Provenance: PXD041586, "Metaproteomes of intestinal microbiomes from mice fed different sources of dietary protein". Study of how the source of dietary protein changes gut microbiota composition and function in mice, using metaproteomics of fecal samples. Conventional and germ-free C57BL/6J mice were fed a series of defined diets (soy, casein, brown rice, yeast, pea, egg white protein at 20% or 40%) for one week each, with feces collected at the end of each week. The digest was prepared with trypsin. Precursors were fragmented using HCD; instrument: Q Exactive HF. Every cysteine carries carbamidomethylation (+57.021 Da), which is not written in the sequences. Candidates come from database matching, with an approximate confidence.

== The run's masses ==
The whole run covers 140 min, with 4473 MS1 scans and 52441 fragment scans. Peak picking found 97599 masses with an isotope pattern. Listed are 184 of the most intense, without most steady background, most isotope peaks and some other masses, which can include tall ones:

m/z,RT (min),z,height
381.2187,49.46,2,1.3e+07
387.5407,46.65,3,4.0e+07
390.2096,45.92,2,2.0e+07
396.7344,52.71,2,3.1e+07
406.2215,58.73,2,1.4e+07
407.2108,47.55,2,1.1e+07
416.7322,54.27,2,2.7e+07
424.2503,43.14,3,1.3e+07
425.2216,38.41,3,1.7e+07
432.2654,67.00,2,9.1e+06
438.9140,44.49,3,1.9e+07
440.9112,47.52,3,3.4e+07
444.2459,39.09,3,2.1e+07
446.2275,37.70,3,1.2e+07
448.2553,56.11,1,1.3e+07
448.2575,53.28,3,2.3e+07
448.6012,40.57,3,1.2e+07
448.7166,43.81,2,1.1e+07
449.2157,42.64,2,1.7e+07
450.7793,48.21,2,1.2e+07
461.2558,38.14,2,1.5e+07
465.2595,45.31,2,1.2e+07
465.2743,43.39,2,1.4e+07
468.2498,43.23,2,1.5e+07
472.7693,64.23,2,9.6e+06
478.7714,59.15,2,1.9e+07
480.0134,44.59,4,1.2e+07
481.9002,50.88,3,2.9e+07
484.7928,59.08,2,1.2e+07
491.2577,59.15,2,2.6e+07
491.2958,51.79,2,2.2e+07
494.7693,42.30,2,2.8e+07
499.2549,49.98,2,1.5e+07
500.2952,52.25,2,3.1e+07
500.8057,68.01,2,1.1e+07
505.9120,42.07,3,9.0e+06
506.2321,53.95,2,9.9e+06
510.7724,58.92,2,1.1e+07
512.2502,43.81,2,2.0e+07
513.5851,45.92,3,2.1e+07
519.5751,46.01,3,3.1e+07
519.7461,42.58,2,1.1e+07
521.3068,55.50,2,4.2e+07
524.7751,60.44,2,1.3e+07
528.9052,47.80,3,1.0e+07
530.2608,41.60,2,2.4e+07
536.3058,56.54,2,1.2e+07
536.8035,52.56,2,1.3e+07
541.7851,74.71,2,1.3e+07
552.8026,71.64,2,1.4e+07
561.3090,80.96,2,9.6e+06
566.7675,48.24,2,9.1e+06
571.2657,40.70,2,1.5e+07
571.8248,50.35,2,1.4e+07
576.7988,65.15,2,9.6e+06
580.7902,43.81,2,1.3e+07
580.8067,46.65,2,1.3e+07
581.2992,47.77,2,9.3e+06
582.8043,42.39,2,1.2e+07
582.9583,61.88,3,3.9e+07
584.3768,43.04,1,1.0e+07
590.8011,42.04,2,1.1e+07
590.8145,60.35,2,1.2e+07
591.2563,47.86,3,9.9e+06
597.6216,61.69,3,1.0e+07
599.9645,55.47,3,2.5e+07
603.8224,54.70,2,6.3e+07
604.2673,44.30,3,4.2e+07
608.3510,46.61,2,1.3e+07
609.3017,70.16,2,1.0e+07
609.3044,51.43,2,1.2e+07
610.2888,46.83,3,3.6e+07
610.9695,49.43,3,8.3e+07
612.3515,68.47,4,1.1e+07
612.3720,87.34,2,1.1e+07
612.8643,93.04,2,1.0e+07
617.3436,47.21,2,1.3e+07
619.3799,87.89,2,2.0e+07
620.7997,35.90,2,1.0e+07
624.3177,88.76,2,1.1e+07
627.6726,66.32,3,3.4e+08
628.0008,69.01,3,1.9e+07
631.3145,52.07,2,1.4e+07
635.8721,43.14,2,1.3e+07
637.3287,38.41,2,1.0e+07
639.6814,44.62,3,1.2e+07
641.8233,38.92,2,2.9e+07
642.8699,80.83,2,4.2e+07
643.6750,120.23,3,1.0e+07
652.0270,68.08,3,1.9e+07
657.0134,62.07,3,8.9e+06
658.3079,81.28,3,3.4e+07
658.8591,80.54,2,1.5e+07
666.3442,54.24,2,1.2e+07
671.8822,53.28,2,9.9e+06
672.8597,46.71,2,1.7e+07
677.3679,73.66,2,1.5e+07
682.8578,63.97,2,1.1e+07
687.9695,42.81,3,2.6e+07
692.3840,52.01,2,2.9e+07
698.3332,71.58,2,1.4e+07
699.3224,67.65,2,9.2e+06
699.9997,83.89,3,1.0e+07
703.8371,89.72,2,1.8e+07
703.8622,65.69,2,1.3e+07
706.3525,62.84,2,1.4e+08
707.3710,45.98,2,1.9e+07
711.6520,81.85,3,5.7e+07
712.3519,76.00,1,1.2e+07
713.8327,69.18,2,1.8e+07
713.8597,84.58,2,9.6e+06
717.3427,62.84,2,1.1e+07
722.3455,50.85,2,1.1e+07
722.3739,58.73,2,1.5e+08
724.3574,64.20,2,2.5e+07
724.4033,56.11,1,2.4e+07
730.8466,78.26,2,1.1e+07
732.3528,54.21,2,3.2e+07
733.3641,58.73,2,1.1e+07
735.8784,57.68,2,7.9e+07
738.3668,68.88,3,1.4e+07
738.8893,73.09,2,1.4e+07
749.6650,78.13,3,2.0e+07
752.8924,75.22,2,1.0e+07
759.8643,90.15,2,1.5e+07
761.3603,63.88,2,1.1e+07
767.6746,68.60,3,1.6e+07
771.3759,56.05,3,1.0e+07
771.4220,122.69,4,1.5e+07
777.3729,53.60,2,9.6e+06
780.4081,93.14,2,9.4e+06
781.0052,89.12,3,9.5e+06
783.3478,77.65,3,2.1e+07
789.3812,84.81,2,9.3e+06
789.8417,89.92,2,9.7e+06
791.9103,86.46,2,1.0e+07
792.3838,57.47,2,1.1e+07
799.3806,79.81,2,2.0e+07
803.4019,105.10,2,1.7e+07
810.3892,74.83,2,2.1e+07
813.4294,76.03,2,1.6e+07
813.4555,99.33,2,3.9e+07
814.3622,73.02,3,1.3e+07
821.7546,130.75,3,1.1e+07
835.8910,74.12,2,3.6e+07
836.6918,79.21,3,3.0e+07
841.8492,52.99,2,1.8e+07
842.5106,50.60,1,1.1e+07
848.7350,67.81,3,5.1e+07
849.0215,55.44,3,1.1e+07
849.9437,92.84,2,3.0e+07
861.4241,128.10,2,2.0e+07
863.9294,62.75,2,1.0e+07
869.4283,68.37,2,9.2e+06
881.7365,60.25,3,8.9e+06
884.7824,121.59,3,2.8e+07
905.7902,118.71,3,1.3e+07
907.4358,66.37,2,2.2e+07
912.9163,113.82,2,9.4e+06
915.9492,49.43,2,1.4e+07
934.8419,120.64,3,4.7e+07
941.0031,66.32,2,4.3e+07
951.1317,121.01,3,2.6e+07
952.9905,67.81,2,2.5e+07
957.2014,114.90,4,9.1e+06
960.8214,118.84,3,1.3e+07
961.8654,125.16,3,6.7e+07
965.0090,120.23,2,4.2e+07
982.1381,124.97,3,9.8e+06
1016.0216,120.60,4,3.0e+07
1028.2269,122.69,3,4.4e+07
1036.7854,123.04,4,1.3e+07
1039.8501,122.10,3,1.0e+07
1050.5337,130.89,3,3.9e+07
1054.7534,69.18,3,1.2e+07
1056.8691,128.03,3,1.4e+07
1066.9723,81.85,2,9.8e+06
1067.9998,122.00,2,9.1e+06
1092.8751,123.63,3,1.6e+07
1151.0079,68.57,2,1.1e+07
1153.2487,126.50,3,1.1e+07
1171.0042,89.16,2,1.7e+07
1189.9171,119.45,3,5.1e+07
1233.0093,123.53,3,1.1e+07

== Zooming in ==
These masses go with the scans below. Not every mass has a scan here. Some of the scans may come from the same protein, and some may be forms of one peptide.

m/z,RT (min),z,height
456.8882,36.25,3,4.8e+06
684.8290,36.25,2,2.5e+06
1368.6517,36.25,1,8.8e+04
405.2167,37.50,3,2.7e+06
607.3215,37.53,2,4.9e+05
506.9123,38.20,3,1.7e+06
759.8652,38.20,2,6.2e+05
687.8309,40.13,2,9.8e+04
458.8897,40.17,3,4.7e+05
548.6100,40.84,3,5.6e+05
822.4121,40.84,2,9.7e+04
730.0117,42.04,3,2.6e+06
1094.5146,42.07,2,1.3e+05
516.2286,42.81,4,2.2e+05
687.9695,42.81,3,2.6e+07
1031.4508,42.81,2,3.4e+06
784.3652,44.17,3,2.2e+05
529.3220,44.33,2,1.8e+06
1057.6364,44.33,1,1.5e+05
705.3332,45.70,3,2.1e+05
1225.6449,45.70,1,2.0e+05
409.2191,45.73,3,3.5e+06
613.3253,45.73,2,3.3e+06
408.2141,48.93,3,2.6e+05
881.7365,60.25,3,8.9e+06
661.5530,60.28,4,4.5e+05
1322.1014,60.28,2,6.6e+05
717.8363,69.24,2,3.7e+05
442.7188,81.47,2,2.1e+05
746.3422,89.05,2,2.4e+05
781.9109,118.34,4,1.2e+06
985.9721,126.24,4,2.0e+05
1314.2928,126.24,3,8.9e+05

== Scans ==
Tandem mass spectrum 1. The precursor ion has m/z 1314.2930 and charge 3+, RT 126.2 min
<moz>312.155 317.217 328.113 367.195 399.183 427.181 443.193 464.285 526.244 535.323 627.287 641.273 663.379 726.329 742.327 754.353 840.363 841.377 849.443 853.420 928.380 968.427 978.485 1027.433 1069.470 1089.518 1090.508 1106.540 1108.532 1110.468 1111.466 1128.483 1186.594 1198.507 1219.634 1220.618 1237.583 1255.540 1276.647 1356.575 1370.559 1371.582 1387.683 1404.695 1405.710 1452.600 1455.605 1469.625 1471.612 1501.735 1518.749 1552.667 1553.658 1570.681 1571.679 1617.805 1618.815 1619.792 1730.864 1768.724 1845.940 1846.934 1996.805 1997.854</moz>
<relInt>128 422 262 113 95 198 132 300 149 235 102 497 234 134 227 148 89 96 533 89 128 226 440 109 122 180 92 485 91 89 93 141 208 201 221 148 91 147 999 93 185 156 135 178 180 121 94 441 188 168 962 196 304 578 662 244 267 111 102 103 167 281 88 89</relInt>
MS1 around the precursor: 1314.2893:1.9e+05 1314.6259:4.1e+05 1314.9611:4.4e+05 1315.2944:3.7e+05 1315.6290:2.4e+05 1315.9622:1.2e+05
Fragment ions:
  317.217 y3
  464.285 y4
  535.323 y5
  663.379 y6
  849.443 y8
  978.485 y9
  1106.540 y10
  1219.634 y11
  1276.647 y12
  1404.695 y13
  1518.749 y14
  1617.805 y15
  1845.940 y17
  312.155 b3
  443.193 b4
  726.329 b6
  840.363 b7
  968.427 b8
  1069.470 b9
  1198.507 b10
  1255.540 b11
  1370.559 b12
  1469.625 b13
  1570.681 b14
  1089.518 y10-NH3
  1387.683 y13-NH3
  1501.735 y14-NH3
  1452.600 b13-NH3
  1552.667 b14-H2O
  1553.658 b14-NH3
  328.113 internal-PDD
  427.181 internal-PDDV
  627.287 internal-PWNQT
  641.273 internal-PDDVVD
  1405.710 y13 13C
  1571.679 b14 13C
  1618.815 y15 13C
  1846.934 y17 13C
ID: VDPMPWNQTEGDVTPDDVVDLVNQGLQEGEQAFGIK
Confidence: 0.99
Close rivals: none close
Source protein: Adenosine deaminase (Ada, P03958, Mus musculus)

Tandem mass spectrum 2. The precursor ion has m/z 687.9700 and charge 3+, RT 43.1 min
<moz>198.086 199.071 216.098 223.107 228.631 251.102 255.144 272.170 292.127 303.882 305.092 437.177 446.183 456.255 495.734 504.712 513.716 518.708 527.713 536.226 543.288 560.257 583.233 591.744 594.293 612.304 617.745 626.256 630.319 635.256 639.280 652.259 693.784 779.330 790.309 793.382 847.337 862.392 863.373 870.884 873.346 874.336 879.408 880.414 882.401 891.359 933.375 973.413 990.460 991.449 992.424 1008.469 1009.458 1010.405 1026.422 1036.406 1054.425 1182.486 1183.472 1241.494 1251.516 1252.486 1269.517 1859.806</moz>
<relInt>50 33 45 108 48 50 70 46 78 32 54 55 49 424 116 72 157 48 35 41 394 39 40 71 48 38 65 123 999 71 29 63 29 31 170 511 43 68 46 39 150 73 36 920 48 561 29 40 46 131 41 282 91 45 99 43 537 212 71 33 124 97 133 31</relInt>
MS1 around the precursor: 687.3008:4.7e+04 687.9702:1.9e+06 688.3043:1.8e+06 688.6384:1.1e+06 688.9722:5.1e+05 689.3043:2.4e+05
Fragment ions:
  272.170 y2
  456.255 y4
  228.631 y4^2+
  543.288 y5
  630.319 y6
  793.382 y7
  880.414 y8
  1008.469 y9
  879.408 y15^2+
  305.092 b3
  560.257 b5
  790.309 b7
  891.359 b8
  446.183 b8^2+
  1054.425 b9
  527.713 b9^2+
  1182.486 b10
  591.744 b10^2+
  1269.517 b11
  635.256 b11^2+
  255.144 y2-NH3
  612.304 y6-H2O
  862.392 y8-H2O
  990.460 y9-H2O
  991.449 y9-NH3
  495.734 y9-H2O^2+
  870.884 y15-NH3^2+
  873.346 b8-H2O
  874.336 b8-NH3
  437.177 b8-H2O^2+
  1036.406 b9-H2O
  518.708 b9-H2O^2+
  583.233 b10-NH3^2+
  1251.516 b11-H2O
  1252.486 b11-NH3
  626.256 b11-H2O^2+
  1026.422 a9
  198.086 internal-QS-H2O
  216.098 internal-QS
  223.107 internal-SY-CO
  251.102 internal-SY
  292.127 internal-YQ
ID: SGCVRDDTYQSYSSPSPR
Confidence: 0.99
Close rivals: none close
Source protein: Scavenger receptor cysteine-rich domain-containing protein DMBT1 (Dmbt1, Q60997, Mus musculus)

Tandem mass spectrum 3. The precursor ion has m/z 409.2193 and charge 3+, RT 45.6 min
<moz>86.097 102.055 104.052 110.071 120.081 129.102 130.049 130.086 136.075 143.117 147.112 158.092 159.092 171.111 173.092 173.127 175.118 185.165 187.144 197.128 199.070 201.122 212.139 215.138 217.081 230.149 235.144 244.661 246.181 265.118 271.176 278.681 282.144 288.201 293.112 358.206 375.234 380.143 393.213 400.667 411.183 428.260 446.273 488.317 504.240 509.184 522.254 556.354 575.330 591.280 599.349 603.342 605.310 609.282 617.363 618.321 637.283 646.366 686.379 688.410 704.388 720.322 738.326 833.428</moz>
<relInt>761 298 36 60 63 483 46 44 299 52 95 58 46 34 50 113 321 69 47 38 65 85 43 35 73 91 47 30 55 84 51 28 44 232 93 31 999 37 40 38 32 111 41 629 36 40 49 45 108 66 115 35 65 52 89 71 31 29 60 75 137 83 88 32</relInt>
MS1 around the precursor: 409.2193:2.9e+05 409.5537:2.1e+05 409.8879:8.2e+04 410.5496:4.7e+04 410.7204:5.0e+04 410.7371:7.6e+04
Fragment ions:
  175.118 y1
  288.201 y2
  375.234 y3
  488.317 y4
  244.661 y4^2+
  617.363 y5
  704.388 y6
  833.428 y7
  230.149 b2
  393.213 b3
  522.254 b4
  609.282 b5
  738.326 b6
  158.092 y1-NH3
  271.176 y2-NH3
  358.206 y3-NH3
  599.349 y5-H2O
  686.379 y6-H2O
  212.139 b2-H2O
  504.240 b4-H2O
  591.280 b5-H2O
  720.322 b6-H2O
  173.127 internal-LS-CO
  199.070 internal-ES-H2O
  201.122 internal-LS
  217.081 internal-ES
  265.118 internal-YE-CO
  293.112 internal-YE
  380.143 internal-YES
  509.184 internal-YESE
  86.097 imm. L/I
  102.055 imm. E
  136.075 imm. Y
ID: TKYESELSLR
Confidence: 0.98
Close rivals: none close
Source protein: Keratin, type I cuticular Ha3-II (Krt33b, Q61897, Mus musculus) (or a close relative), a common contaminant

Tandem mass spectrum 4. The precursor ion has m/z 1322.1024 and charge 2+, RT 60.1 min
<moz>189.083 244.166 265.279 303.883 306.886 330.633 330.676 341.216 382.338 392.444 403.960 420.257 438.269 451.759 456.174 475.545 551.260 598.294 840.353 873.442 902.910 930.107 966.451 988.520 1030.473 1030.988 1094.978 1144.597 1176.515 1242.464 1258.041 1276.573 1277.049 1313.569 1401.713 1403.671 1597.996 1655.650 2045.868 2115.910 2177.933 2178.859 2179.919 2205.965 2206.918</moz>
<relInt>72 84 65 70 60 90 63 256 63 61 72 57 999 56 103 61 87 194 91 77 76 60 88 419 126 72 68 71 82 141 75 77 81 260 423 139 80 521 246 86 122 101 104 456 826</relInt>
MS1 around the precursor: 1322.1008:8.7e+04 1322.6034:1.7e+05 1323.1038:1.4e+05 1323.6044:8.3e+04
Fragment ions:
  244.166 y2
  341.216 y3
  438.269 y4
  598.294 y5
  988.520 y9
  1401.713 y12
  966.451 y16^2+
  1030.473 y17^2+
  456.174 b3
  840.353 b6
  1242.464 b9
  1655.650 b12
  2045.868 b16
  2205.965 b17
  420.257 y4-H2O
  1313.569 p-NH3^2+
  551.260 internal-PPPVC
ID: (+42.01)-SYYQQQCNQPCRPPPVCPPPK
Confidence: 0.99
Close rivals: none close
Source protein: Small proline-rich protein 2A1 (Sprr2a1, Q9CQK8, Mus musculus)

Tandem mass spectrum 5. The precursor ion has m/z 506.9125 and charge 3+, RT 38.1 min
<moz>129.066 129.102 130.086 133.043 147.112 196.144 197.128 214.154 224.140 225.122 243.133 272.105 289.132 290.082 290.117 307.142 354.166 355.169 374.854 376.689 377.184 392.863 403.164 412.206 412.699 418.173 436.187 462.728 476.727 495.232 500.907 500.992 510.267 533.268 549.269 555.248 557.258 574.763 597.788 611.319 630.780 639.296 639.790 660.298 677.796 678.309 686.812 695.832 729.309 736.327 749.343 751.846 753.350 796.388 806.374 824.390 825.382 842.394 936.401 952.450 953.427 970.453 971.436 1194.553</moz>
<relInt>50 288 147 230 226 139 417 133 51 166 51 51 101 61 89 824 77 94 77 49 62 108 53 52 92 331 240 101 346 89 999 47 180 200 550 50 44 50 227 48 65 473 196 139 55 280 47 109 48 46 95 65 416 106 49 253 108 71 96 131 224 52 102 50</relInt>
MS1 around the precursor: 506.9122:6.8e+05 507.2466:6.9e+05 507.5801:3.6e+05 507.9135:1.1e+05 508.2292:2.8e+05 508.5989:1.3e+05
Fragment ions:
  147.112 y1
  307.142 y2
  436.187 y3
  549.269 y4
  678.309 y5
  749.343 y6
  574.763 y9^2+
  639.296 y10^2+
  695.832 y11^2+
  970.453 b8
  686.812 b11^2+
  129.102 y1-H2O
  130.086 y1-NH3
  289.132 y2-H2O
  290.117 y2-NH3
  418.173 y3-H2O
  660.298 y5-H2O
  630.780 y10-NH3^2+
  224.140 b2-H2O
  225.122 b2-NH3
  354.166 b3-NH3
  510.267 b4-NH3
  753.350 b6-NH3
  376.689 b6-H2O^2+
  377.184 b6-NH3^2+
  824.390 b7-NH3
  412.206 b7-H2O^2+
  412.699 b7-NH3^2+
  952.450 b8-H2O
  953.427 b8-NH3
  476.727 b8-H2O^2+
  533.268 b9-H2O^2+
  1194.553 b10-H2O
  597.788 b10-H2O^2+
  677.796 b11-H2O^2+
  214.154 a2
  500.907 p-H2O^3+
  243.133 internal-LE
  290.082 internal-EC
  403.164 internal-LEC
  133.043 imm. C(cam)
ID: QLERENAELECK
Confidence: 0.99
Close rivals: none close
Source protein: Keratin, type I cuticular Ha3-II (Krt33b, Q61897, Mus musculus) (or a close relative), a common contaminant

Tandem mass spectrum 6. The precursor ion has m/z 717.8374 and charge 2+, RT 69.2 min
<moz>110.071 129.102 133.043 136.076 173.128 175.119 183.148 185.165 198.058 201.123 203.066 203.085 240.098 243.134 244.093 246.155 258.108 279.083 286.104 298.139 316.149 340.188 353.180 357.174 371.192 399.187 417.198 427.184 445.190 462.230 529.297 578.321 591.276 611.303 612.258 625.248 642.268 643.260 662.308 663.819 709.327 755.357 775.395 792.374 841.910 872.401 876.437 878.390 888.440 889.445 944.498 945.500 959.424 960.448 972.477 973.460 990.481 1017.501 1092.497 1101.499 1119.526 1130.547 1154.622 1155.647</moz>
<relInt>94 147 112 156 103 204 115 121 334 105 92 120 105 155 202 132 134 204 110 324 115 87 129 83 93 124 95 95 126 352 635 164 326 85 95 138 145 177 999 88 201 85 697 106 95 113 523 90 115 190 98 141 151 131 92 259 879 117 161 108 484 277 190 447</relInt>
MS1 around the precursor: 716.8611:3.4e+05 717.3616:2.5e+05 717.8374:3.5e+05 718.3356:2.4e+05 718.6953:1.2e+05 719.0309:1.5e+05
Fragment ions:
  175.119 y1
  246.155 y2
  462.230 y4
  591.276 y5
  662.308 y6
  775.395 y7
  876.437 y8
  990.481 y9
  1119.526 y10
  203.066 b2
  316.149 b3
  445.190 b4
  972.477 y9-H2O
  298.139 b3-H2O
  427.184 b4-H2O
  642.268 b6-H2O
  643.260 b6-NH3
  755.357 b7-H2O
  417.198 a4
  709.327 p-NH3^2+
  173.128 internal-SL-CO
  201.123 internal-SL
  243.134 internal-LE
  244.093 internal-EN
  357.174 internal-LEN
ID: N(+0.98)SLENTLAESEAR
Confidence: 0.99
Close rivals: none close
Source protein: Keratin, type I cuticular Ha3-II (Krt33b, Q61897, Mus musculus) (or a close relative), a common contaminant

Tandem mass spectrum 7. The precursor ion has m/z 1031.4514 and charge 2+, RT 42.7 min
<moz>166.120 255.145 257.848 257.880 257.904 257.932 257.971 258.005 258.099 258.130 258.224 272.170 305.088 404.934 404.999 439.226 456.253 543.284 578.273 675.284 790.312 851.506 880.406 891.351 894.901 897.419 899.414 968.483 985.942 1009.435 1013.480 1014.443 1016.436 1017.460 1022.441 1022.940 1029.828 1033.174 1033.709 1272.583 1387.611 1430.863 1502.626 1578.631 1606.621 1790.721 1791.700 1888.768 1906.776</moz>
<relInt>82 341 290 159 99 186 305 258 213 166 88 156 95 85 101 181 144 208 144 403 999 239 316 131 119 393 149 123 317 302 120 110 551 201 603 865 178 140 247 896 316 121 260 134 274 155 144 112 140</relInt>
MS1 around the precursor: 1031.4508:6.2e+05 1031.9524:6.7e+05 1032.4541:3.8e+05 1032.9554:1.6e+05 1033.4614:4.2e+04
The same neutral mass as scan 2, at another charge and at about the same time. Shared peaks include scan 2's b3, b7, b8, y2, y4, y5 and y8.
Fragment ions:
  272.170 y2
  456.253 y4
  543.284 y5
  880.406 y8
  1272.583 y11
  1387.611 y12
  1502.626 y13
  305.088 b3
  675.284 b6
  790.312 b7
  891.351 b8
  1606.621 b14
  1790.721 b16
  255.145 y2-NH3
  439.226 y4-NH3
  1578.631 a14
  1022.441 p-H2O^2+
  1022.940 p-NH3^2+
ID: SGCVRDDTYQSYSSPSPR
Confidence: 0.99
Close rivals: none close
Source protein: Scavenger receptor cysteine-rich domain-containing protein DMBT1 (Dmbt1, Q60997, Mus musculus)

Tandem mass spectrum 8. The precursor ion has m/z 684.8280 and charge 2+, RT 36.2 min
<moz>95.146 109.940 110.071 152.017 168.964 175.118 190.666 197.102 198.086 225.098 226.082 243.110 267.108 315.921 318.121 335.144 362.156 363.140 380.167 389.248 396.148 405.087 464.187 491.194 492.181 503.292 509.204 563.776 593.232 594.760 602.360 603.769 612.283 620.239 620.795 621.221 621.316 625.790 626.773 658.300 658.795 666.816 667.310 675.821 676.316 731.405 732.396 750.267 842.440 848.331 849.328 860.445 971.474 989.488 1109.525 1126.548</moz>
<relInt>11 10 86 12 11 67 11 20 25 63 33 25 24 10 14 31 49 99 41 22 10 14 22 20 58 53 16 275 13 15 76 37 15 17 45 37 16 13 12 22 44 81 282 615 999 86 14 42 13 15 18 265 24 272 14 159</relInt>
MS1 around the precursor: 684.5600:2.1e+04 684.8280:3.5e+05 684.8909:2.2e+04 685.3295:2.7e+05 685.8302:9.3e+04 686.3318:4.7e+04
Fragment ions:
  175.118 y1
  389.248 y3
  503.292 y4
  602.360 y5
  731.405 y6
  860.445 y7
  989.488 y8
  1126.548 y9
  563.776 y9^2+
  620.795 y10^2+
  243.110 b2
  380.167 b3
  509.204 b4
  842.440 y7-H2O
  971.474 y8-H2O
  1109.525 y9-NH3
  612.283 y10-NH3^2+
  225.098 b2-H2O
  226.082 b2-NH3
  362.156 b3-H2O
  363.140 b3-NH3
  491.194 b4-H2O
  492.181 b4-NH3
  620.239 b5-H2O
  621.221 b5-NH3
  750.267 b6-NH3
  849.328 b7-NH3
  675.821 p-H2O^2+
  676.316 p-NH3^2+
  267.108 internal-HE
  396.148 internal-HEE
  110.071 imm. H
ID: QNHEEEVNTLR
Confidence: 0.99
Close rivals: none close
Source protein: Keratin, type I cuticular Ha3-II (Krt33b, Q61897, Mus musculus) (or a close relative), a common contaminant

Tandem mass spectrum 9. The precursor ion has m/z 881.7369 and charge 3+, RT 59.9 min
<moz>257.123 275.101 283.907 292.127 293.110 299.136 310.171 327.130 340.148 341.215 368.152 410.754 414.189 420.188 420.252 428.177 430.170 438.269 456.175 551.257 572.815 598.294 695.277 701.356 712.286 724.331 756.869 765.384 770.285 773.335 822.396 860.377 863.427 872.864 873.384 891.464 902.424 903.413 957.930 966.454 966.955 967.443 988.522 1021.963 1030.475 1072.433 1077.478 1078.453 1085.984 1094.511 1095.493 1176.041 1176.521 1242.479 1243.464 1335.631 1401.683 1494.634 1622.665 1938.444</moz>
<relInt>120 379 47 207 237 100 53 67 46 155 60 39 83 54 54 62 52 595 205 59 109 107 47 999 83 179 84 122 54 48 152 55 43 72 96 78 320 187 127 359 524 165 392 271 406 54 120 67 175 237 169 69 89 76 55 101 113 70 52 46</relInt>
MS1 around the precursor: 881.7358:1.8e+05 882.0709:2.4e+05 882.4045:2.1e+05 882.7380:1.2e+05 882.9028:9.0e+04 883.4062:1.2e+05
Same neutral mass as scan 4, in a different charge state and at about the same time. The peaks in common include scan 4's b9, y3, y4, y5, y9, y12, y16^2+ and y17^2+.
Fragment ions:
  341.215 y3
  438.269 y4
  598.294 y5
  891.464 y8
  988.522 y9
  572.815 y10^2+
  1401.683 y12
  701.356 y12^2+
  765.384 y13^2+
  822.396 y14^2+
  902.424 y15^2+
  966.454 y16^2+
  1030.475 y17^2+
  1094.511 y18^2+
  1176.041 y19^2+
  293.110 b2
  456.175 b3
  712.286 b5
  1242.479 b9
  756.869 y13-NH3^2+
  957.930 y16-NH3^2+
  1021.963 y17-NH3^2+
  1085.984 y18-NH3^2+
  275.101 b2-H2O
  428.177 a3
  257.123 internal-QQ
  292.127 internal-YQ
  299.136 internal-YY-CO
  327.130 internal-YY
  414.189 internal-PCR
  420.188 internal-YQQ
  966.955 y16^2+ 13C
ID: (+42.01)-SYYQQQCNQPCRPPPVCPPPK
Confidence: 0.99
Close rivals: none close
Source protein: Small proline-rich protein 2A1 (Sprr2a1, Q9CQK8, Mus musculus)

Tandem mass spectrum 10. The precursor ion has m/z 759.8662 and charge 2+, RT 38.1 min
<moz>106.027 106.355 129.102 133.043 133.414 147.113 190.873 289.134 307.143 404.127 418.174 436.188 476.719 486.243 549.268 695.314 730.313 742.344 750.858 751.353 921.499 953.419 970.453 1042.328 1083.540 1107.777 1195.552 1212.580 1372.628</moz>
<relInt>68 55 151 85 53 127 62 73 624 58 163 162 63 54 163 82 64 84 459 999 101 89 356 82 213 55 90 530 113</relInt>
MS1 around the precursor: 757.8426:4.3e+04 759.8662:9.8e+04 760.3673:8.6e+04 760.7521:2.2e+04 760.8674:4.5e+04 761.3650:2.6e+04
The same neutral mass as scan 5, in a different charge state and at about the same time. Recurring here: that scan's b8, y1, y2, y3 and y4.
Fragment ions:
  147.113 y1
  307.143 y2
  436.188 y3
  549.268 y4
  970.453 b8
  1083.540 b9
  1212.580 b10
  1372.628 b11
  129.102 y1-H2O
  289.134 y2-H2O
  418.174 y3-H2O
  953.419 b8-NH3
  1195.552 b10-NH3
  750.858 p-H2O^2+
  751.353 p-NH3^2+
  133.043 imm. C(cam)
ID: QLERENAELECK
Confidence: 0.90
Close rivals: none close
Source protein: Keratin, type I cuticular Ha3-II (Krt33b, Q61897, Mus musculus) (or a close relative), a common contaminant

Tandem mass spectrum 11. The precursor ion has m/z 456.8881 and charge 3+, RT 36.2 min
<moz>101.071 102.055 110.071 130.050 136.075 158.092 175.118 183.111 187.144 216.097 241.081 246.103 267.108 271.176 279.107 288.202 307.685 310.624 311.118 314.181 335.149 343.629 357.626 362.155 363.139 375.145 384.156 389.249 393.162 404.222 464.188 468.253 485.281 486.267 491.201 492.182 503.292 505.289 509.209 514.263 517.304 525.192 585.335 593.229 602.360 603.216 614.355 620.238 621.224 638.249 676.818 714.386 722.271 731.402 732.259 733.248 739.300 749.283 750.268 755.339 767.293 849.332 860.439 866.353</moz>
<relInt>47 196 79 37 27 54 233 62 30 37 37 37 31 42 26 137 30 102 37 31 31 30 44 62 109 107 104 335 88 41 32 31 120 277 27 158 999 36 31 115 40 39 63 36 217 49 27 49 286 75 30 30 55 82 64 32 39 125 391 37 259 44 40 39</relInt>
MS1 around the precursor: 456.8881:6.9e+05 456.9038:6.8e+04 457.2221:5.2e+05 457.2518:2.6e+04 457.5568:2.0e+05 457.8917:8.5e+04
Same neutral mass as scan 8, in a different charge state and at about the same time. The peaks in common include that scan's b4, y1, y3, y4, y5, y6 and y7.
Fragment ions:
  175.118 y1
  288.202 y2
  389.249 y3
  503.292 y4
  602.360 y5
  731.402 y6
  860.439 y7
  509.209 b4
  638.249 b5
  767.293 b6
  866.353 b7
  158.092 y1-NH3
  271.176 y2-NH3
  485.281 y4-H2O
  486.267 y4-NH3
  585.335 y5-NH3
  362.155 b3-H2O
  363.139 b3-NH3
  491.201 b4-H2O
  492.182 b4-NH3
  246.103 b4-H2O^2+
  620.238 b5-H2O
  621.224 b5-NH3
  310.624 b5-H2O^2+
  311.118 b5-NH3^2+
  749.283 b6-H2O
  750.268 b6-NH3
  375.145 b6-H2O^2+
  849.332 b7-NH3
  101.071 a1
  739.300 a6
  216.097 internal-NT
  267.108 internal-HE
  525.192 internal-HEEE
  102.055 imm. E
  110.071 imm. H
ID: QNHEEEVNTLR
Confidence: 0.99
Close rivals: none close
Source protein: Keratin, type I cuticular Ha3-II (Krt33b, Q61897, Mus musculus) (or a close relative), a common contaminant

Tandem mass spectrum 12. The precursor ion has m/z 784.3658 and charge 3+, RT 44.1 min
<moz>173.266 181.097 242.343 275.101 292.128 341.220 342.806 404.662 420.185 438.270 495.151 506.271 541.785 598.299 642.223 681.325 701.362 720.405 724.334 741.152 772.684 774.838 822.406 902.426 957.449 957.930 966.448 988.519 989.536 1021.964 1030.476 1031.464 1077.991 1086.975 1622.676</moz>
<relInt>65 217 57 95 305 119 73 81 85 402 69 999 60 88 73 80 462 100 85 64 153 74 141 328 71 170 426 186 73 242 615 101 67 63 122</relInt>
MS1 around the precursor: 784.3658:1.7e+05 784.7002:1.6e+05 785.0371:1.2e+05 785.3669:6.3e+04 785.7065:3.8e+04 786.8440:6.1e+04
Against scan 9, the neutral mass is about 292.11 Da lighter. Shared peaks include scan 9's y4, y5, y9, y12^2+, y14^2+, y15^2+, y16^2+ and y17^2+.
Fragment ions:
  341.220 y3
  438.270 y4
  598.299 y5
  988.519 y9
  701.362 y12^2+
  822.406 y14^2+
  902.426 y15^2+
  966.448 y16^2+
  1030.476 y17^2+
  292.128 b2
  420.185 b3
  957.930 y16-NH3^2+
  1021.964 y17-NH3^2+
  275.101 b2-NH3
ID: YQQQCNQPCRPPPVCPPPK
Confidence: 0.99
Close rivals: none close
Source protein: Small proline-rich protein 2A1 (Sprr2a1, Q9CQK8, Mus musculus)

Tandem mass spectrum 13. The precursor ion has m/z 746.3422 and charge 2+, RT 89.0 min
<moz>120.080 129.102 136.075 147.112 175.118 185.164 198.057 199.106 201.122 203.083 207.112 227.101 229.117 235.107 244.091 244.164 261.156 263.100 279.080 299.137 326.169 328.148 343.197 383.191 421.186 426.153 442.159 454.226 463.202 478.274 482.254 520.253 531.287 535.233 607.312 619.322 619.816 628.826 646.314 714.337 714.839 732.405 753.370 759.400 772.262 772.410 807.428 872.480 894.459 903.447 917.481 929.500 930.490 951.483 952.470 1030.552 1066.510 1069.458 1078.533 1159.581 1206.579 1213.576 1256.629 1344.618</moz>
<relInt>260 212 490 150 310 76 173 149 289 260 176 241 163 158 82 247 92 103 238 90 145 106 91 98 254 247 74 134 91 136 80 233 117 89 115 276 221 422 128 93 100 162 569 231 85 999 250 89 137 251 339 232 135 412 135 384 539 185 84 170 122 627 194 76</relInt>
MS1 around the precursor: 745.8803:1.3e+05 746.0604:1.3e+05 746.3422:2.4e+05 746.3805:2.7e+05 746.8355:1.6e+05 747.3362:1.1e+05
Fragment ions:
  175.118 y1
  463.202 y4
  772.410 y7
  903.447 y8
  1066.510 y9
  1344.618 y11
  263.100 b2
  235.107 a2
  442.159 internal-DYY
  120.080 imm. F
  136.075 imm. Y
ID: FDYYMPVIAGCR
Confidence: 0.99
Close rivals: none close
Source protein: Adenosine deaminase (Ada, P03958, Mus musculus)

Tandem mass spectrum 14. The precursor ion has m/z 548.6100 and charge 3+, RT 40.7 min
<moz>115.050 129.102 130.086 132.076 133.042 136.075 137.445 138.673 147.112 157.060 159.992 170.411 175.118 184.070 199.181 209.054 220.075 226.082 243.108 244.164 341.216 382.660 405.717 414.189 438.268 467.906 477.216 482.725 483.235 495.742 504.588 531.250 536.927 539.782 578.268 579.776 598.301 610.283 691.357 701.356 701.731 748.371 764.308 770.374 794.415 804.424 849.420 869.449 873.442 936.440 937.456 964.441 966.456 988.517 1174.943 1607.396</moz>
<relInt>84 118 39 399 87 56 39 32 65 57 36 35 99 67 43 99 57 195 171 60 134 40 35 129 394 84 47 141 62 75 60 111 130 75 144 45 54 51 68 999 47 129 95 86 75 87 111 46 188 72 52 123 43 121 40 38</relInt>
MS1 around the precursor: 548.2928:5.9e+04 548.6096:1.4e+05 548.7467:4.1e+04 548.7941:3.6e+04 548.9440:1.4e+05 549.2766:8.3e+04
Relative to scan 12, this peptide measures about 707.27 Da lighter. The peaks in common include scan 12's y3, y4, y5, y9 and y12^2+.
Fragment ions:
  147.112 y1
  244.164 y2
  341.216 y3
  438.268 y4
  598.301 y5
  794.415 y7
  988.517 y9
  701.356 y12^2+
  467.906 y12^3+
  243.108 b2
  129.102 y1-H2O
  130.086 y1-NH3
  226.082 b2-NH3
  414.189 internal-PCR
  133.042 imm. C(cam)
ID: NQPCRPPPVCPPPK
Confidence: 0.99
Close rivals: none close
Source protein: Small proline-rich protein 2A1 (Sprr2a1, Q9CQK8, Mus musculus)

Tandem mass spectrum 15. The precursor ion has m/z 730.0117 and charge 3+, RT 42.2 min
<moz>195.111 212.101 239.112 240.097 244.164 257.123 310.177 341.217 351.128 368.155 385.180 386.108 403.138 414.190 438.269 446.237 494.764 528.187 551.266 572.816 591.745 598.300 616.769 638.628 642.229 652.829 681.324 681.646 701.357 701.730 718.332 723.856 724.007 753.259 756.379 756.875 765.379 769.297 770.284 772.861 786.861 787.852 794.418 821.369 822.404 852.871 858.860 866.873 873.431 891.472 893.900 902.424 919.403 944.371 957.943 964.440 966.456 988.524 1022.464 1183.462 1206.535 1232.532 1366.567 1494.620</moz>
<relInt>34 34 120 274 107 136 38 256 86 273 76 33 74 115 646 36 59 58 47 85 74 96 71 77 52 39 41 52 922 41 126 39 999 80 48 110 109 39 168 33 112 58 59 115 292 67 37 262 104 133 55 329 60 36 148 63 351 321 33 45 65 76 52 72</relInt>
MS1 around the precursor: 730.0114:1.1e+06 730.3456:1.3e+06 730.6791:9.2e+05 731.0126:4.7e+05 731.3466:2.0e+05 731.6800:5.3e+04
Compared with scan 12, the neutral mass is about 163.06 Da lighter. Shared peaks include scan 12's y3, y4, y5, y9, y12^2+, y14^2+, y15^2+ and y16^2+. Shifted by that mass: that scan's b3 to 257.123 (b2 here).
Fragment ions:
  244.164 y2
  341.217 y3
  438.269 y4
  598.300 y5
  794.418 y7
  891.472 y8
  446.237 y8^2+
  988.524 y9
  494.764 y9^2+
  572.816 y10^2+
  652.829 y11^2+
  701.357 y12^2+
  765.379 y13^2+
  822.404 y14^2+
  902.424 y15^2+
  966.456 y16^2+
  257.123 b2
  385.180 b3
  756.875 y13-NH3^2+
  893.900 y15-NH3^2+
  957.943 y16-NH3^2+
  239.112 b2-H2O
  240.097 b2-NH3
  368.155 b3-NH3
  528.187 b4-NH3
  642.229 b5-NH3
  769.297 b6-H2O
  770.284 b6-NH3
  1183.462 b9-NH3
  591.745 b9-H2O^2+
  786.861 b13-H2O^2+
  866.873 b14-H2O^2+
  724.007 p-H2O^3+
  195.111 internal-PP
  403.138 internal-QCN
  414.190 internal-PCR
  551.266 internal-PPPVC
ID: QQQCNQPCRPPPVCPPPK
Confidence: 0.99
Close rivals: none close
Source protein: Small proline-rich protein 2A1 (Sprr2a1, Q9CQK8, Mus musculus)

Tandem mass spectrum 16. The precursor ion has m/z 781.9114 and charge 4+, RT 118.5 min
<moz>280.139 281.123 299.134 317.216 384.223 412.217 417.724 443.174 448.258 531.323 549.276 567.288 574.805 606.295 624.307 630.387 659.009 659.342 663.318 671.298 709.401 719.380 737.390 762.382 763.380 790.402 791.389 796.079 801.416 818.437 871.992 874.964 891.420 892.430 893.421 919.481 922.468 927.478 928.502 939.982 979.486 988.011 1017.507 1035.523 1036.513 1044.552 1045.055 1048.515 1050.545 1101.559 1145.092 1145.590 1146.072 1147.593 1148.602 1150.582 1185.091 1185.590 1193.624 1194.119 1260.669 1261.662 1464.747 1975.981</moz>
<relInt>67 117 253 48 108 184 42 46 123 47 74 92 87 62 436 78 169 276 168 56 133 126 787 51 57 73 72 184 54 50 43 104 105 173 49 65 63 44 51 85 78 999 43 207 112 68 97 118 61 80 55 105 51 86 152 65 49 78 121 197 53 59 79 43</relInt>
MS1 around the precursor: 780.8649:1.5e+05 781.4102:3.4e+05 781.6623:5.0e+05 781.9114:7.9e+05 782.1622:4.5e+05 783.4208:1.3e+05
Fragment ions: no assignments
ID: unknown

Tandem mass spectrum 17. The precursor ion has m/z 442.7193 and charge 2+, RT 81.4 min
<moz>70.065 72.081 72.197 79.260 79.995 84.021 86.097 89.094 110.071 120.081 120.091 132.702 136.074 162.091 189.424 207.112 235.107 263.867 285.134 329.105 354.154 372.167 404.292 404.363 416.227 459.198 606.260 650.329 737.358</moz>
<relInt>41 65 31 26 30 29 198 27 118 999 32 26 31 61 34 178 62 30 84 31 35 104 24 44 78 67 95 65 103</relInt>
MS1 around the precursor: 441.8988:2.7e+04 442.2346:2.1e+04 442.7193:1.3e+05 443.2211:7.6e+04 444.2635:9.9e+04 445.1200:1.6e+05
Fragment ions:
  416.227 y3
  650.329 y5
  737.358 y6
  235.107 b2
  606.260 b5
  207.112 a2
  285.134 internal-FH
  354.154 internal-SFH-H2O
  372.167 internal-SFH
  459.198 internal-SSFH
  86.097 imm. L/I
  110.071 imm. H
  120.081 imm. F
ID: FSSFHFL
Confidence: 0.90
Close rivals: none close
Source protein: Scavenger receptor cysteine-rich domain-containing protein DMBT1 (Dmbt1, Q60997, Mus musculus)

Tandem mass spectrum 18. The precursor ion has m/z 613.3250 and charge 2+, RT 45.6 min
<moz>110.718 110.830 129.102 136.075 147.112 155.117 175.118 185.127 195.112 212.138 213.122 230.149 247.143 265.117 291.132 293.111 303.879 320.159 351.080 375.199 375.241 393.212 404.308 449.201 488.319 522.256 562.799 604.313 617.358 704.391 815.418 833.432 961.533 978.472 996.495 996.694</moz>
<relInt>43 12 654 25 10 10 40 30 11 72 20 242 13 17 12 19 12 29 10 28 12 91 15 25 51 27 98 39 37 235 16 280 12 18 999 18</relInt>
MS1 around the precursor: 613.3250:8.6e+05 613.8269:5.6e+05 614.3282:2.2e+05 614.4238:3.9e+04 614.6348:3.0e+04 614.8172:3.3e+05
The same neutral mass as scan 3, at another charge and at about the same time. Shared peaks include that scan's b2, b3, b4, y1, y4, y5, y6 and y7.
Fragment ions:
  175.118 y1
  488.319 y4
  617.358 y5
  704.391 y6
  833.432 y7
  996.495 y8
  562.799 y9^2+
  230.149 b2
  393.212 b3
  522.256 b4
  815.418 y7-H2O
  212.138 b2-H2O
  213.122 b2-NH3
  375.199 b3-H2O
  604.313 p-H2O^2+
  265.117 internal-YE-CO
  293.111 internal-YE
  136.075 imm. Y
ID: TKYESELSLR
Confidence: 0.99
Close rivals: none close
Source protein: Keratin, type I cuticular Ha3-II (Krt33b, Q61897, Mus musculus) (or a close relative), a common contaminant

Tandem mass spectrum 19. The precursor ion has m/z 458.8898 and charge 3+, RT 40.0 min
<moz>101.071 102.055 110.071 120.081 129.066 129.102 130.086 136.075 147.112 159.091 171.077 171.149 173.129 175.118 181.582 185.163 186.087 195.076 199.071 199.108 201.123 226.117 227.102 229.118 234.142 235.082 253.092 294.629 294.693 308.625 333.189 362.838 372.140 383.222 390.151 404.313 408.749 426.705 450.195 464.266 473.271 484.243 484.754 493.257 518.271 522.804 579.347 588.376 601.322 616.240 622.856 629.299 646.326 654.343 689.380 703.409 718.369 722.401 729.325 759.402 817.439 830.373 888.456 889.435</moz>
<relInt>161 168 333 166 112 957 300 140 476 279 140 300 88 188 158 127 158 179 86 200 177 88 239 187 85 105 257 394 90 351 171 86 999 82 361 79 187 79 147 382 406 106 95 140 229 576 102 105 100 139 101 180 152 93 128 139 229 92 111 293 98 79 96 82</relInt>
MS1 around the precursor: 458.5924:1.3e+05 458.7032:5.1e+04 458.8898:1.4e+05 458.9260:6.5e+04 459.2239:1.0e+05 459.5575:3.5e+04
Fragment ions:
  147.112 y1
  333.189 y2
  518.271 y4
  646.326 y5
  759.402 y6
  888.456 y7
  493.257 y8^2+
  253.092 b2
  390.151 b3
  616.240 b5
  308.625 b5^2+
  729.325 b6
  129.102 y1-H2O
  130.086 y1-NH3
  629.299 y5-NH3
  484.243 y8-H2O^2+
  235.082 b2-H2O
  372.140 b3-H2O
  101.071 imm. Q
  102.055 imm. E
  110.071 imm. H
  159.091 imm. W
ID: HDHPELQGQWK
Confidence: 0.99
Close rivals: none close
Source protein: Odorant-binding protein 1b (Obp1b, A2AEP0, Mus musculus)

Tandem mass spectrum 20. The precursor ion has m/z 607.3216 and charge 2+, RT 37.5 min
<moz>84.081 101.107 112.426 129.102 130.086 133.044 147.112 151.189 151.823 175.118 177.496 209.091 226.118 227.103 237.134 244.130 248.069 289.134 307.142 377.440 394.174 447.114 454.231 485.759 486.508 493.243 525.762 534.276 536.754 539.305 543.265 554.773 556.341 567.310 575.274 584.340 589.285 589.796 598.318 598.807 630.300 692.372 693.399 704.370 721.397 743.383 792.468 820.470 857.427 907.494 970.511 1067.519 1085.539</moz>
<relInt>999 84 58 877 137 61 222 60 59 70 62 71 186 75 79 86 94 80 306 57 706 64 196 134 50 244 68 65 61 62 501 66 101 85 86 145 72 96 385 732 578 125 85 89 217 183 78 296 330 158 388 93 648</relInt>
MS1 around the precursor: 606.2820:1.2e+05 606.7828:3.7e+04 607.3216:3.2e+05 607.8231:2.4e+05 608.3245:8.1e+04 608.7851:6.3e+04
Fragment ions:
  147.112 y1
  307.142 y2
  394.174 y3
  493.243 y4
  630.300 y5
  743.383 y6
  857.427 y7
  970.511 y8
  485.759 y8^2+
  1085.539 y9
  543.265 y9^2+
  244.130 b2
  584.340 b5
  721.397 b6
  820.470 b7
  907.494 b8
  1067.519 b9
  129.102 y1-H2O
  130.086 y1-NH3
  289.134 y2-H2O
  226.118 b2-H2O
  227.103 b2-NH3
  454.231 b4-NH3
  567.310 b5-NH3
  704.370 b6-NH3
  101.107 a1
  556.341 a5
  693.399 a6
  792.468 a7
  598.318 p-H2O^2+
  598.807 p-NH3^2+
  237.134 internal-HV
  248.069 internal-SC
  84.081 imm. K-NH3
  133.044 imm. C(cam)
ID: KDLNIHVSCK
Confidence: 0.99
Close rivals: none close
Source protein: Scavenger receptor cysteine-rich domain-containing protein DMBT1 (Dmbt1, Q60997, Mus musculus)

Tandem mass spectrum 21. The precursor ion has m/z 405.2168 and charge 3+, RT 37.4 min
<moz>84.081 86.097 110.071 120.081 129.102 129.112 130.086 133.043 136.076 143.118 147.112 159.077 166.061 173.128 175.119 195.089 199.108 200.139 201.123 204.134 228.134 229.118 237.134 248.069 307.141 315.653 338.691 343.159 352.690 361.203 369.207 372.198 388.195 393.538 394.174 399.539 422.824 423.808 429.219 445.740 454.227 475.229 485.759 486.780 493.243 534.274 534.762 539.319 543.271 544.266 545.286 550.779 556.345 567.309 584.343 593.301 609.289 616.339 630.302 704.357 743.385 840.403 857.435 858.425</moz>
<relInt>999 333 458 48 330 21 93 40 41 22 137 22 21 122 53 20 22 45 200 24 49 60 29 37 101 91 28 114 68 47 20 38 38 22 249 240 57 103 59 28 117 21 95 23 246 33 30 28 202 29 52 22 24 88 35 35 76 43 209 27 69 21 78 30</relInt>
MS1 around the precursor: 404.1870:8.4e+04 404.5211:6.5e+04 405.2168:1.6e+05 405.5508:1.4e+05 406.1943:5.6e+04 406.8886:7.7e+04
Same neutral mass as scan 20, in a different charge state and at about the same time. Recurring here: that scan's y2, y3, y4, y5, y6, y7, y8^2+ and y9^2+.
Fragment ions:
  147.112 y1
  307.141 y2
  394.174 y3
  493.243 y4
  630.302 y5
  315.653 y5^2+
  743.385 y6
  372.198 y6^2+
  857.435 y7
  429.219 y7^2+
  485.759 y8^2+
  543.271 y9^2+
  584.343 b5
  361.203 b6^2+
  534.274 b9^2+
  129.102 y1-H2O
  130.086 y1-NH3
  475.229 y4-H2O
  840.403 y7-NH3
  534.762 y9-NH3^2+
  454.227 b4-NH3
  567.309 b5-NH3
  352.690 b6-NH3^2+
  445.740 b8-NH3^2+
  556.345 a5
  399.539 p-NH3^3+
  200.139 internal-LN-CO
  201.123 internal-DL-CO
  228.134 internal-LN
  229.118 internal-DL
  237.134 internal-HV
  248.069 internal-SC
  343.159 internal-DLN
  84.081 imm. K-NH3
  86.097 imm. L/I
  110.071 imm. H
  133.043 imm. C(cam)
ID: KDLNIHVSCK
Confidence: 0.99
Close rivals: none close
Source protein: Scavenger receptor cysteine-rich domain-containing protein DMBT1 (Dmbt1, Q60997, Mus musculus)

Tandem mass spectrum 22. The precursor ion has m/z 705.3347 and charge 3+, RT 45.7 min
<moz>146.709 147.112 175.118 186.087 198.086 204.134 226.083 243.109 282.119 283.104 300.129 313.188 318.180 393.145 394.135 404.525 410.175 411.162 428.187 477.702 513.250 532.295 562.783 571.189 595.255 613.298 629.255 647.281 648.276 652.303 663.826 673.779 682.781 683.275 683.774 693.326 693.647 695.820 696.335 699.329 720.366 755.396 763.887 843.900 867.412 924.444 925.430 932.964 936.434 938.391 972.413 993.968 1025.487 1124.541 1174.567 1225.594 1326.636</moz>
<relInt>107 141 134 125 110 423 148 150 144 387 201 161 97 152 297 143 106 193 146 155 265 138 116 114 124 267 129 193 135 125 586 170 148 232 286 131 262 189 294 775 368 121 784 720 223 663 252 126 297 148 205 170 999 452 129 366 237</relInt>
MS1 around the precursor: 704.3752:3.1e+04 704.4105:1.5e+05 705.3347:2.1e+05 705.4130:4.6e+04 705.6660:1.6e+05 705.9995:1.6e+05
Fragment ions:
  147.112 y1
  204.134 y2
  867.412 y7
  924.444 y8
  1025.487 y9
  513.250 y9^2+
  1124.541 y10
  562.783 y10^2+
  1225.594 y11
  613.298 y11^2+
  1326.636 y12
  663.826 y12^2+
  720.366 y13^2+
  763.887 y14^2+
  843.900 y15^2+
  936.434 y17^2+
  243.109 b2
  300.129 b3
  428.187 b4
  226.083 b2-NH3
  282.119 b3-H2O
  283.104 b3-NH3
  410.175 b4-H2O
  411.162 b4-NH3
  571.189 b5-NH3
  972.413 b9-H2O
  699.329 p-H2O^3+
  186.087 internal-GQ
ID: QNGQCSLTTVTGYKQEDGK
Confidence: 0.99
Close rivals: none close
Source protein: Odorant-binding protein 1b (Obp1b, A2AEP0, Mus musculus)

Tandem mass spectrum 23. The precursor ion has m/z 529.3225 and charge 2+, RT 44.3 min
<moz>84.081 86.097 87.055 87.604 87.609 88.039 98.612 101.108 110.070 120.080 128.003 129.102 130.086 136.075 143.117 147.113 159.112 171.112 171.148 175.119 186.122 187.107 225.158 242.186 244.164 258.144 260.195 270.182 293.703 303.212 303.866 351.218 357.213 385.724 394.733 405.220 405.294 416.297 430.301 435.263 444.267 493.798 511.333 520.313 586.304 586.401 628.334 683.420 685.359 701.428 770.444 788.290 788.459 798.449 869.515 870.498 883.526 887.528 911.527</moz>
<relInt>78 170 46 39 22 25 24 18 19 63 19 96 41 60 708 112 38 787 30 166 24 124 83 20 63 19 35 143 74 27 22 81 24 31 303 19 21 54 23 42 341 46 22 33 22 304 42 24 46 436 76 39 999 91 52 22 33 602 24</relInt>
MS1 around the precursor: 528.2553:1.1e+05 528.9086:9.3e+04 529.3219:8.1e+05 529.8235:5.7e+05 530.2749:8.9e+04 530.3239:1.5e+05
Fragment ions:
  175.119 y1
  303.212 y2
  416.297 y3
  586.401 y5
  293.703 y5^2+
  701.428 y6
  351.218 y6^2+
  788.459 y7
  394.733 y7^2+
  887.528 y8
  444.267 y8^2+
  493.798 y9^2+
  171.112 b2
  270.182 b3
  357.213 b4
  883.526 b9
  770.444 y7-H2O
  385.724 y7-H2O^2+
  869.515 y8-H2O
  870.498 y8-NH3
  435.263 y8-H2O^2+
  143.117 a2
  242.186 a3
  520.313 p-H2O^2+
  159.112 internal-VS-CO
  187.107 internal-VS
  84.081 imm. K-NH3
  86.097 imm. L/I
  101.108 imm. K
ID: AVVSN(+0.98)GIIKR
Confidence: 0.99
Close rivals: none close
Source protein: Scavenger receptor cysteine-rich domain-containing protein DMBT1 (Dmbt1, Q60997, Mus musculus)

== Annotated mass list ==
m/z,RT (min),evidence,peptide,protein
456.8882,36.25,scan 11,QNHEEEVNTLR,"Krt33b (or a close relative), a contaminant"
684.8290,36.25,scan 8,QNHEEEVNTLR,"Krt33b (or a close relative), a contaminant"
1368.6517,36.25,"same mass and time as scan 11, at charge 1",QNHEEEVNTLR,"Krt33b (or a close relative), a contaminant"
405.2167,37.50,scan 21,KDLNIHVSCK,Dmbt1
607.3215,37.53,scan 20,KDLNIHVSCK,Dmbt1
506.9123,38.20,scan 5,QLERENAELECK,"Krt33b (or a close relative), a contaminant"
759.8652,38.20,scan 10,QLERENAELECK,"Krt33b (or a close relative), a contaminant"
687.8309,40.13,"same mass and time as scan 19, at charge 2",HDHPELQGQWK,Obp1b
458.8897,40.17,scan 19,HDHPELQGQWK,Obp1b
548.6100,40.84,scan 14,NQPCRPPPVCPPPK,Sprr2a1
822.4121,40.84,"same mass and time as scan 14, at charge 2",NQPCRPPPVCPPPK,Sprr2a1
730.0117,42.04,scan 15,QQQCNQPCRPPPVCPPPK,Sprr2a1
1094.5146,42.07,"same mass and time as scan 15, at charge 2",QQQCNQPCRPPPVCPPPK,Sprr2a1
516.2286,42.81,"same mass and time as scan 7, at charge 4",SGCVRDDTYQSYSSPSPR,Dmbt1
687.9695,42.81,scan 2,SGCVRDDTYQSYSSPSPR,Dmbt1
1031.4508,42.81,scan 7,SGCVRDDTYQSYSSPSPR,Dmbt1
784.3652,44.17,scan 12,YQQQCNQPCRPPPVCPPPK,Sprr2a1
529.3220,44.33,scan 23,AVVSN(+0.98)GIIKR,Dmbt1
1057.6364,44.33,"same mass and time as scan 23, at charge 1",AVVSN(+0.98)GIIKR,Dmbt1
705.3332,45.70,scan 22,QNGQCSLTTVTGYKQEDGK,Obp1b
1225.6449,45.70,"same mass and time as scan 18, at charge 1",TKYESELSLR,"Krt33b (or a close relative), a contaminant"
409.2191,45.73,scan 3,TKYESELSLR,"Krt33b (or a close relative), a contaminant"
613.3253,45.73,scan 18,TKYESELSLR,"Krt33b (or a close relative), a contaminant"
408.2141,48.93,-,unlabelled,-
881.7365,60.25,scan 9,(+42.01)-SYYQQQCNQPCRPPPVCPPPK,Sprr2a1
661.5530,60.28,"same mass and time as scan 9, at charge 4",(+42.01)-SYYQQQCNQPCRPPPVCPPPK,Sprr2a1
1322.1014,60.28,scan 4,(+42.01)-SYYQQQCNQPCRPPPVCPPPK,Sprr2a1
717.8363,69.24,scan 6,N(+0.98)SLENTLAESEAR,"Krt33b (or a close relative), a contaminant"
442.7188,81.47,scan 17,FSSFHFL,Dmbt1
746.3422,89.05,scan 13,FDYYMPVIAGCR,Ada
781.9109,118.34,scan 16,unlabelled,-
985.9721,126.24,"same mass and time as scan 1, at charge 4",VDPMPWNQTEGDVTPDDVVDLVNQGLQEGEQAFGIK,Ada
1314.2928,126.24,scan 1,VDPMPWNQTEGDVTPDDVVDLVNQGLQEGEQAFGIK,Ada

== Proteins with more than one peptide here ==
- Scans 1 and 13: 2 peptides of Adenosine deaminase (Ada, P03958, Mus musculus). These scans cover residues 65-76 and 112-147 of its 352 residues.
- Scans 2, 7, 17, 20, 21 and 23: 4 peptides of Scavenger receptor cysteine-rich domain-containing protein DMBT1 (Dmbt1, Q60997, Mus musculus). These scans cover residues 1824-1833, 1835-1844, 1939-1956 and 1962-1968 of its 2085 residues.
- Scans 3, 5, 6, 8, 10, 11 and 18: 4 peptides of Keratin, type I cuticular Ha3-II (Krt33b, Q61897, Mus musculus), a common contaminant. These scans cover residues 76-87, 143-152, 192-202 and 294-306 of its 404 residues.
- Scans 4, 9, 12, 14 and 15: 4 peptides of Small proline-rich protein 2A1 (Sprr2a1, Q9CQK8, Mus musculus). These scans cover residues 2-22 of its 83 residues.
- Scans 19 and 22: 2 peptides of Odorant-binding protein 1b (Obp1b, A2AEP0, Mus musculus). These scans cover residues 20-30 and 72-90 of its 171 residues.